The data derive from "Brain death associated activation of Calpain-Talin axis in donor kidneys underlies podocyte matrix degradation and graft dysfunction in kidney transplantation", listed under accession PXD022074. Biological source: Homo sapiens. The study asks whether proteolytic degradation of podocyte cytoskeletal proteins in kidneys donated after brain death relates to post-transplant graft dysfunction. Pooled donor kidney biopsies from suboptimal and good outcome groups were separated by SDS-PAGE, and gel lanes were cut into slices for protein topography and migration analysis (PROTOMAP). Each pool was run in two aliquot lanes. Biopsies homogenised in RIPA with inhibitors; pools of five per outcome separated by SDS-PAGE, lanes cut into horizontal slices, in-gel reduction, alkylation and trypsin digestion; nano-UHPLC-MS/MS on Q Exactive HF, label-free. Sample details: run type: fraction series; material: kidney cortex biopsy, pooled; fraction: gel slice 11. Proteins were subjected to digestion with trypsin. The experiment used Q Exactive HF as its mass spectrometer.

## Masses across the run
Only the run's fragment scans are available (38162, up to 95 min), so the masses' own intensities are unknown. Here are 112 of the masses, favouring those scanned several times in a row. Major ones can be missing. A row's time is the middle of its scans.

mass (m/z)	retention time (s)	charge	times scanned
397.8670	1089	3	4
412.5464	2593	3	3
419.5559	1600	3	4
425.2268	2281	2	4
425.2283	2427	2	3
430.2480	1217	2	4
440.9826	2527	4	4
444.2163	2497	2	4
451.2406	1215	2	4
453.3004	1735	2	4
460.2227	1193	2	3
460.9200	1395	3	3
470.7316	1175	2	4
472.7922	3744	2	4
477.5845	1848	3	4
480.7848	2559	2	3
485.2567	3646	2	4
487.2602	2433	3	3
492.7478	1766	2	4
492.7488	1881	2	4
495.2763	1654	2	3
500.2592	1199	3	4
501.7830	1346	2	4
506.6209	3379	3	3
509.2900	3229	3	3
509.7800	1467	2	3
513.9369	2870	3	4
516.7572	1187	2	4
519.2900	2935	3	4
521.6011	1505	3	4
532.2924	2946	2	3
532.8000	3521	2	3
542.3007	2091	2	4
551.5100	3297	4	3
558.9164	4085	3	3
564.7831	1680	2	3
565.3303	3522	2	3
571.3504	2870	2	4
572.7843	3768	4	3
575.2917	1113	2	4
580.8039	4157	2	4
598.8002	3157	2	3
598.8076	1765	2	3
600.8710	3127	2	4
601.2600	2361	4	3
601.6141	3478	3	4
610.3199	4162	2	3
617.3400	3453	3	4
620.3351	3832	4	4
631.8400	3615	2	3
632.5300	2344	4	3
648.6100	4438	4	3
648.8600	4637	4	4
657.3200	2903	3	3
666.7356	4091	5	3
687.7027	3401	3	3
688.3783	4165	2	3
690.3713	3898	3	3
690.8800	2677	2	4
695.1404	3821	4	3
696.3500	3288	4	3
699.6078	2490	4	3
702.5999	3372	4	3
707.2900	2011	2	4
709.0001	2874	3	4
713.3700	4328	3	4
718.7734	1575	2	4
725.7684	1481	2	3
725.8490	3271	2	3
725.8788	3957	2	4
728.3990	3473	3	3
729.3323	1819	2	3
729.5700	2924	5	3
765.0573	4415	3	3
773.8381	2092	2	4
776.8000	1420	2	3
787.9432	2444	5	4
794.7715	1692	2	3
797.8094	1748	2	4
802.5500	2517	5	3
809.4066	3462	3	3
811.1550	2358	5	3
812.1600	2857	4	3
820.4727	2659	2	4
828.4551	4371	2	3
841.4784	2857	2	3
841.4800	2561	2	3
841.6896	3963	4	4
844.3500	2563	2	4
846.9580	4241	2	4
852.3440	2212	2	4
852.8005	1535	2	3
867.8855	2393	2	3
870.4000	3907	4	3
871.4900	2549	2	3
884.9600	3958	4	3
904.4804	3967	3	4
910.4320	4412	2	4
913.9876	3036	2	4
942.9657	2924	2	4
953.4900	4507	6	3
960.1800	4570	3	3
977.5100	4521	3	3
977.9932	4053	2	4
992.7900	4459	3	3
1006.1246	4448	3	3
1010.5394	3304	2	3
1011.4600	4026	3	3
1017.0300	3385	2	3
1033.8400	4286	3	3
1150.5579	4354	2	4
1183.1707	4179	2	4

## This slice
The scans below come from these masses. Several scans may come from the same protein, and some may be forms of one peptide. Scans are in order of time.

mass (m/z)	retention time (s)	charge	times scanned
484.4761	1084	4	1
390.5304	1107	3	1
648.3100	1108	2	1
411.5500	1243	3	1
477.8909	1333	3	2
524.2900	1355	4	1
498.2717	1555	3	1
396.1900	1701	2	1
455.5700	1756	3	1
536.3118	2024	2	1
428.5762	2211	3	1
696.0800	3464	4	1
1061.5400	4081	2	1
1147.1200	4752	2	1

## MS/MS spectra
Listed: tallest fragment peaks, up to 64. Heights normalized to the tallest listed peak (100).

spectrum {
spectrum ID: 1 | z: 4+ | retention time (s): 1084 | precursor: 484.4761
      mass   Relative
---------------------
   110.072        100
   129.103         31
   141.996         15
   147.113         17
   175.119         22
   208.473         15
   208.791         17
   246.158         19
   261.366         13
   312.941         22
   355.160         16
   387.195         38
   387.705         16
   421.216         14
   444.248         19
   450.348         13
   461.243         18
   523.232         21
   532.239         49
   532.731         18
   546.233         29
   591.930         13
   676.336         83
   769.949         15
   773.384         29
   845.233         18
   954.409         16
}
Best hit: GDHSSREQGHAPGGTSQAR
Confidence: 90%
Protein: Insulin-like growth factor 2 mRNA-binding protein 2 (IGF2BP2, Q9Y6M1)
Matched peaks: imm(H) 110.072, y1 175.119, y2 246.158, y8++ 387.195, y4 461.243, b10++ 546.233, y7 676.336, y8 773.384, b9 954.409

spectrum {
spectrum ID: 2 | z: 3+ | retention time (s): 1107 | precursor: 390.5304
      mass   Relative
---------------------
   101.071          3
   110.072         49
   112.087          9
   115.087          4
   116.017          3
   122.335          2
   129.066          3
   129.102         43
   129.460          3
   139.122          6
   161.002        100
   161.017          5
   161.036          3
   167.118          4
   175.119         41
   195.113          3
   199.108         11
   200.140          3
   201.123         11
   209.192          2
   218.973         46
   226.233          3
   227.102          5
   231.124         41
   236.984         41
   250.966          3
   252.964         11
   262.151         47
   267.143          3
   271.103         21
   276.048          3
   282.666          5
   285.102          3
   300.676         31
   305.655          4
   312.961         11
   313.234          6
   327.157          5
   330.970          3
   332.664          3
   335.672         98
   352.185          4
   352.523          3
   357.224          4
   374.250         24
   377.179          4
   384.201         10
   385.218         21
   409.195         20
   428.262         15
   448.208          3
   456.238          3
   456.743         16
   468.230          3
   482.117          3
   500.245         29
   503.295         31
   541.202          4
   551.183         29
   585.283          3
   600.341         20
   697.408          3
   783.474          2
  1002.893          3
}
Best hit: DLRDHRDSR
Confidence: 99%
Protein: Nuclear receptor coactivator 5 (NCOA5, Q9HCD5)
Matched peaks: imm(H) 110.072, imm(R-NH3) 112.087, y1 175.119, a2 201.123, y2 262.151, y4++ 267.143, y5-NH3++ 327.157, y5++ 335.672, a3 357.224, y3 377.179, b3 385.218, internal-RDH 409.195, b4 500.245

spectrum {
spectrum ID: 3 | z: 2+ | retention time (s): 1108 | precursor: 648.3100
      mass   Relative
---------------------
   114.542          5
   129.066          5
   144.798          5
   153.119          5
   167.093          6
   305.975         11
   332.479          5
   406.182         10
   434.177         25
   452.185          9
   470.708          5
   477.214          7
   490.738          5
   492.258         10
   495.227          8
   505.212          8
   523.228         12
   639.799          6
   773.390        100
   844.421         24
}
Best hit: EQGHAPGGTSQAR
Confidence: 60%
Protein: Insulin-like growth factor 2 mRNA-binding protein 2 (IGF2BP2, Q9Y6M1), if the peptide is right
Matched peaks: b4-H2O 434.177, b4 452.185, a5 495.227, b5-H2O 505.212, b5 523.228, precursor-NH3++ 639.799, y8 773.390, y9 844.421

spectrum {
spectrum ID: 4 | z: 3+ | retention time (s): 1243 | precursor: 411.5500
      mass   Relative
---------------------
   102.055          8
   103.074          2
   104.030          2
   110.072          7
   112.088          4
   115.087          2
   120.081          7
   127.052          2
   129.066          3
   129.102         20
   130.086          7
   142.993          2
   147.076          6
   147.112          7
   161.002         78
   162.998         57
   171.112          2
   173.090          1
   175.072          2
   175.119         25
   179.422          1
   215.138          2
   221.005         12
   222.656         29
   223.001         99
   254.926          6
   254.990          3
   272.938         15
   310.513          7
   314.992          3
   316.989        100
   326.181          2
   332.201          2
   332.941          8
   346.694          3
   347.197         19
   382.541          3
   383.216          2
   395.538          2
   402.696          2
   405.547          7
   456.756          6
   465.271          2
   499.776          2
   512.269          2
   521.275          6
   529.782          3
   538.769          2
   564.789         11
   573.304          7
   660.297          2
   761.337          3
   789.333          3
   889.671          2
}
Best hit: SSEAREELRR
Confidence: 99%
Protein: Thioredoxin reductase 3 (TXNRD3, Q86VQ6)
Matched peaks: imm(E) 102.055, imm(R-NH3) 112.088, a2 147.076, b2 175.072, y1 175.119, y3++ 222.656, y7+++ 310.513, y9+++ 382.541, precursor-H2O+++ 405.547, y7-NH3++ 456.756, y7++ 465.271, y8-NH3++ 521.275, y8++ 529.782, y9-NH3++ 564.789, y9++ 573.304, b6 660.297, b7 789.333

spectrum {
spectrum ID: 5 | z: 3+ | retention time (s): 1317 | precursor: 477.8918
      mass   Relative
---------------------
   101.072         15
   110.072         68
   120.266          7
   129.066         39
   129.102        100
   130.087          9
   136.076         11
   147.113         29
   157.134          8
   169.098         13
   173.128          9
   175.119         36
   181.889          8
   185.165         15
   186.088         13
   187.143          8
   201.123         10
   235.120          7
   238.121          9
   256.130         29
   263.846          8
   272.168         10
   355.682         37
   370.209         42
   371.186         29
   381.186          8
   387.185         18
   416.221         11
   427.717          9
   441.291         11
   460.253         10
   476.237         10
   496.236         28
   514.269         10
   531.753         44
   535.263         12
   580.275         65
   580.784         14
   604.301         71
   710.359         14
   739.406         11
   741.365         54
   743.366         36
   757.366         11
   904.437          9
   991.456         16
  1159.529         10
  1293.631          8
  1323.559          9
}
Best hit: AGGSPASYHGSTSPR
Confidence: 99%
Protein: a variant or close relative of Epsin-2 (EPN2, O95208)
Matched peaks: a2 101.072, imm(H) 110.072, b2 129.066, imm(Y) 136.076, internal-PA 169.098, y1 175.119, b3 186.088, internal-SPA-H2O 238.121, internal-SPA 256.130, y2 272.168, y7++ 371.186, y4 460.253, y9++ 496.236, y10++ 531.753, y11++ 580.275, y6 604.301, y7 741.365, y8 904.437, y9 991.456

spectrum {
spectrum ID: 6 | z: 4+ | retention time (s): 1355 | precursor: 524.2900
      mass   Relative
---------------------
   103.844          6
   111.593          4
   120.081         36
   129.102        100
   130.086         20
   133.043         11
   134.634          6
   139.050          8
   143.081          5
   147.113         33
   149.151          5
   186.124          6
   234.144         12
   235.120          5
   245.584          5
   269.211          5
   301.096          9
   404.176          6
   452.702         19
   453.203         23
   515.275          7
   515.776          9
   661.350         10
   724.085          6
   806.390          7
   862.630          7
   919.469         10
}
Best hit: KKNKPKPAAEPSNGIPDSSK via the M+1 peak
Confidence: 35%
Also possible: KKNKPKPAAEPSN[Deamidated]GIPDSSK, 15%; RSIVSELAGLLSAMEYVQK, 15%
Protein: Spermatogenesis-associated serine-rich protein 2 (SPATS2, Q86XZ4), if the peptide is right
Matched peaks, taking the likeliest candidate: b2++ 129.102, y1-NH3 130.086, internal-AA 143.081, y1 147.113, b3++ 186.124, y2 234.144

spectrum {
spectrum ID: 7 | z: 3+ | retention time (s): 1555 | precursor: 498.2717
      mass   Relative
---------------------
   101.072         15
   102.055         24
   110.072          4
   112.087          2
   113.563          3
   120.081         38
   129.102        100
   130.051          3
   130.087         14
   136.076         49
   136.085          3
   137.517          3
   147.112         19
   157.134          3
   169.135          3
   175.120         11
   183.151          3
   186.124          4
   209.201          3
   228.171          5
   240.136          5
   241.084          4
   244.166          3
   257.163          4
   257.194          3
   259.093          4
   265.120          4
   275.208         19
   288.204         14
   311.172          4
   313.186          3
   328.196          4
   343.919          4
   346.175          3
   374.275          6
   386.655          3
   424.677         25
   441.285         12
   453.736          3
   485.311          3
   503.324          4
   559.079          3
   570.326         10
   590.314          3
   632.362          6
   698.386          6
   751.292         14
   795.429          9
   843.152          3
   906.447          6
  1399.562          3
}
Best hit: KQALEQYEEVKK
Confidence: 99%
Protein: Switch-associated protein 70 (SWAP70, Q9UH65)
Matched peaks: imm(Q) 101.072, imm(E) 102.055, b2-H2O++ 120.081, y1-H2O 129.102, y1-NH3 130.087, imm(Y) 136.076, y1 147.112, internal-VK 228.171, b2-NH3 240.136, internal-EE-H2O 241.084, b2 257.163, internal-EE 259.093, y2 275.208, b3-NH3 311.172, internal-QAL 313.186, b3 328.196, y3 374.275, b4 441.285, y7-NH3++ 453.736, y4-H2O 485.311, y4 503.324, b5 570.326, y5 632.362, b6 698.386, y6 795.429, y7-NH3 906.447

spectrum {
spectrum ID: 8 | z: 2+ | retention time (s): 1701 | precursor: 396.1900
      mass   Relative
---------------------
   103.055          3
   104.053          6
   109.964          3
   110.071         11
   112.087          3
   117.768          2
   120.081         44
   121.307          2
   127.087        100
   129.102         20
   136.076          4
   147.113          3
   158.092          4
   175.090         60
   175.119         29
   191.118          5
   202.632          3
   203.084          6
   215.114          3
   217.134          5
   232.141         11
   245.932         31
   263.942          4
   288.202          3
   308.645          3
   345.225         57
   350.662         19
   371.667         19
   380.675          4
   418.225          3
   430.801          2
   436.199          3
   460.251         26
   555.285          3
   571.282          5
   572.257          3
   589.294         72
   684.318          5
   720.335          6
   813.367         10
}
Best hit: AMEDLGR
Confidence: 99%
Protein: Long-chain-fatty-acid--CoA ligase 1 (ACSL1, P33121)
Matched peaks: imm(M) 104.053, imm(R-NH3) 112.087, y1-NH3 158.092, a2 175.090, y1 175.119, b2 203.084, y2-NH3 215.114, y2 232.141, y3 345.225, y4 460.251, y5-H2O 571.282, y5 589.294, y6 720.335

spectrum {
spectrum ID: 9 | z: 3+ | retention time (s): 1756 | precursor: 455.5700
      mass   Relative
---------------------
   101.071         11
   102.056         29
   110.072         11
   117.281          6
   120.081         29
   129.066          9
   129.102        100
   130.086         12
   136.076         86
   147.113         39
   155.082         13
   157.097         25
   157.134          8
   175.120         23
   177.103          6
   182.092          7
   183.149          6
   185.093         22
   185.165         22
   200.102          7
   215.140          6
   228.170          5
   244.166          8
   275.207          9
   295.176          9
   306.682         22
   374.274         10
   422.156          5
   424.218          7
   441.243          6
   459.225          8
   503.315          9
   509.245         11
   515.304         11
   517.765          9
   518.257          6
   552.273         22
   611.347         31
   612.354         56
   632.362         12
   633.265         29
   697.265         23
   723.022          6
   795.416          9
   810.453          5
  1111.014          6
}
Compared with scan 7, the neutral mass is about 128.11 Da lighter. The peaks in common include that scan's y1, y2, y3, y4, y5 and y6.
Best hit: QALEQYEEVKK
Confidence: 90%
Protein: Switch-associated protein 70 (SWAP70, Q9UH65)
Matched peaks: a1 101.071, imm(E) 102.056, y1-H2O 129.102, y1-NH3 130.086, imm(Y) 136.076, y1 147.113, b2-H2O 182.092, b2 200.102, y2 275.207, b3-H2O 295.176, y3 374.274, internal-YEE 422.156, b4-H2O 424.218, y4 503.315, y8-H2O++ 517.765, y8-NH3++ 518.257, b5-H2O 552.273, y5 632.362, y6 795.416

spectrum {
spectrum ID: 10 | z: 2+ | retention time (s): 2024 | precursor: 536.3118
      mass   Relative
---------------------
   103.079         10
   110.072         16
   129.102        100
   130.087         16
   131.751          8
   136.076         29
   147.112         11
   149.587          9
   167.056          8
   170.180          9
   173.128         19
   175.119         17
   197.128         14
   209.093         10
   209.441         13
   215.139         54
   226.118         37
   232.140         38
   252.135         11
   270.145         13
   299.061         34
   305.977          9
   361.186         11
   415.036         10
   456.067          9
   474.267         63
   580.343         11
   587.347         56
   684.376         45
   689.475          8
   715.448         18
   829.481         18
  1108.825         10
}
Best hit: ELNKILEGR
Confidence: 99%
Protein: Dihydrolipoyllysine-residue acetyltransferase component of pyruvate dehydrogenase complex, mitochondrial (DLAT, P10515)
Matched peaks: y1 175.119, a2 215.139, y2 232.140, y3 361.186, y4 474.267, b5-H2O 580.343, y5 587.347, y6 715.448, y7 829.481

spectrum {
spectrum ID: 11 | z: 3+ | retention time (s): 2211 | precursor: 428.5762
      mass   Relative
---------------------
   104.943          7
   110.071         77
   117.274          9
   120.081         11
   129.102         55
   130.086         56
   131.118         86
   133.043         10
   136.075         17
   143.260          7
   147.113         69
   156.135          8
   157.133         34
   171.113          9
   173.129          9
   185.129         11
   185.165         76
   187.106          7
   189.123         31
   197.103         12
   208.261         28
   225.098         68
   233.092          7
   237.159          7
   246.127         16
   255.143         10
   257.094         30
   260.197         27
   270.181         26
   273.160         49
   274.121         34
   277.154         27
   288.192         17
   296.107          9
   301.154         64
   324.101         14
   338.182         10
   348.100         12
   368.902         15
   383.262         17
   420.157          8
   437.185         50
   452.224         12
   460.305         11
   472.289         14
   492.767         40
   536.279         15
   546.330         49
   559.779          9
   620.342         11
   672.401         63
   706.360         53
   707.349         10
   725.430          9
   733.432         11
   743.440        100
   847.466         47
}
Best hit: VLSHNLC[Carbamidomethyl]TVLK
Confidence: 99%
Protein: Switch-associated protein 70 (SWAP70, Q9UH65)
Matched peaks: imm(H) 110.071, y1-H2O 129.102, y1-NH3 130.086, imm(C(cam)) 133.043, y1 147.113, a2 185.165, y2 260.197, internal-LSH 338.182, internal-LSHN 452.224, y4 460.305, y8++ 492.767, y9++ 536.279, y5 620.342, y6 733.432, y7 847.466

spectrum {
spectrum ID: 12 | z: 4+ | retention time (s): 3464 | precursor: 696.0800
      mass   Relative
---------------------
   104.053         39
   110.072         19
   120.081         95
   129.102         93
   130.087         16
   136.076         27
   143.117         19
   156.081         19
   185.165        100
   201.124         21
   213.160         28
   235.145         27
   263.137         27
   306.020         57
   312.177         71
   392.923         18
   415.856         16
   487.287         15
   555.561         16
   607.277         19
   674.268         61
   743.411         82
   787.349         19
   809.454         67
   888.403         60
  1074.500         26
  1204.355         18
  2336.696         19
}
Best hit: LVPADNEKGFDVASMMSVTLSC[Carbamidomethyl]DHR via the M+2 peak
Confidence: 85%
Also possible: LVPADN[Deamidated]EKGFDVASMMSVTLSC[Carbamidomethyl]DHR via the M+1 peak, 5%
Either deamidation, or the instrument picked a heavier isotope.
Protein: Dihydrolipoyllysine-residue acetyltransferase component of pyruvate dehydrogenase complex, mitochondrial (DLAT, P10515)
Matched peaks, taking the likeliest candidate: imm(M) 104.053, imm(H) 110.072, imm(F) 120.081, a2 185.165, internal-VT 201.124, b2 213.160, y2 312.177, y5 674.268, y6 787.349, y7 888.403, y9 1074.500

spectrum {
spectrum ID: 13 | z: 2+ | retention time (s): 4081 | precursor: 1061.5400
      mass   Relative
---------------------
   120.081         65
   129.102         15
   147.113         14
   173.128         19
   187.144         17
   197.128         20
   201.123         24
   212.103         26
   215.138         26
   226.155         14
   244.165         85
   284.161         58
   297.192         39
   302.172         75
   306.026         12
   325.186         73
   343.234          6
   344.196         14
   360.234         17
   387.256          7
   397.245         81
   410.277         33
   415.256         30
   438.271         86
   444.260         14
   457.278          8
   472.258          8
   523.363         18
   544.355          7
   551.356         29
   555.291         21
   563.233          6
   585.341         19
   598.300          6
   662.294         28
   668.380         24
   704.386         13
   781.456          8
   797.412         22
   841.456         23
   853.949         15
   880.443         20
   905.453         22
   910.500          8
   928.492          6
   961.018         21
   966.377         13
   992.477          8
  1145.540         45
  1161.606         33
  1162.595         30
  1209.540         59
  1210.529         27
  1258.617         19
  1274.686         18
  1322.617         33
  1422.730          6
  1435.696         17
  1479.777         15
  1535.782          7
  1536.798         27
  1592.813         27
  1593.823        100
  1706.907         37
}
Best hit: LTFPGGLLIGC[Carbamidomethyl]SPGFM[Oxidation]NVPK via the M+1 peak
Confidence: 90%
Protein: Electron transfer flavoprotein-ubiquinone oxidoreductase, mitochondrial (ETFDH, Q16134)
Matched peaks: imm(F) 120.081, y1-H2O 129.102, y1 147.113, a2 187.144, b2-H2O 197.128, internal-PGG 212.103, b2 215.138, y2-H2O 226.155, y2 244.165, internal-PGGL 325.186, y3 343.234, b3-H2O 344.196, internal-PGGLL 438.271, y4 457.278, internal-PGGLLI 551.356, b6-H2O 555.291, internal-PGFM[Oxidation]NV 662.294, b7-H2O 668.380, b8-H2O 781.456, y8-CH4SO 841.456, y17++ 880.443, y8 905.453, y9-CH4SO 928.492, y9 992.477, y11-CH4SO 1145.540, y11 1209.540, y12-CH4SO 1258.617, y12 1322.617, y13 1435.696
Likely interfering peptide: SITIIGGGFLGSELAC[Carbamidomethyl]ALGRK [z=2] - b2 201.123, b3 302.172, y3 360.234, b4 415.256, y5 544.355, y6 704.386, y11 1161.606, y12 1274.686, y16 1592.813

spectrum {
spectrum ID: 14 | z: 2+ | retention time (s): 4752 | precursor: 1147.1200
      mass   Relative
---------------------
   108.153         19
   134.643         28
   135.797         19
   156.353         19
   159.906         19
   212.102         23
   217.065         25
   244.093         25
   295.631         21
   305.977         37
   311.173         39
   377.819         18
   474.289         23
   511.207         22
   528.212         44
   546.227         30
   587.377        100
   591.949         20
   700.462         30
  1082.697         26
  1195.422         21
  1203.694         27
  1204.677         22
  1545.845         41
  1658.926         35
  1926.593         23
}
Best hit: QTVSM[Oxidation]AINEVFNELILDVLK via the M+1 peak
Confidence: 90%
Protein: Switch-associated protein 70 (SWAP70, Q9UH65)
Matched peaks: b2-H2O 212.102, internal-NE 244.093, b3-H2O 311.173, y4 474.289, b5-NH3 546.227, y5 587.377, y6 700.462, y10 1203.694, y13 1545.845, y14 1658.926

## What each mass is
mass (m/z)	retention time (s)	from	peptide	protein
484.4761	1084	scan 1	GDHSSREQGHAPGGTSQAR	IGF2BP2
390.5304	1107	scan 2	DLRDHRDSR	NCOA5
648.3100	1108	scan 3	EQGHAPGGTSQAR (uncertain)	IGF2BP2, if the peptide is right
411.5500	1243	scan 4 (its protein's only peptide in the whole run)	SSEAREELRR	TXNRD3 (rests on one peptide)
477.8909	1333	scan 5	AGGSPASYHGSTSPR	a variant or close relative of EPN2
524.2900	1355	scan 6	KKNKPKPAAEPSNGIPDSSK via the M+1 peak (only a guess)	SPATS2, if the peptide is right
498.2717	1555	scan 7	KQALEQYEEVKK	SWAP70
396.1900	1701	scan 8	AMEDLGR	ACSL1
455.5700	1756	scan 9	QALEQYEEVKK	SWAP70
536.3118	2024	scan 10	ELNKILEGR	DLAT
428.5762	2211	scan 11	VLSHNLC[Carbamidomethyl]TVLK	SWAP70
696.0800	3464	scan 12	LVPADNEKGFDVASMMSVTLSC[Carbamidomethyl]DHR via the M+2 peak	DLAT
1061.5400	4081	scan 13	LTFPGGLLIGC[Carbamidomethyl]SPGFM[Oxidation]NVPK via the M+1 peak	ETFDH
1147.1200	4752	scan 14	QTVSM[Oxidation]AINEVFNELILDVLK via the M+1 peak	SWAP70

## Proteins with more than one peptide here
- Scans 7, 9, 11 and 14: 4 peptides of Switch-associated protein 70 (SWAP70, Q9UH65). These scans cover residues 34-44, 194-213 and 511-522 of its 585 residues.
- Scans 10 and 12: 2 peptides of Dihydrolipoyllysine-residue acetyltransferase component of pyruvate dehydrogenase complex, mitochondrial (DLAT, P10515). These scans cover residues 463-471 and 597-621 of its 647 residues.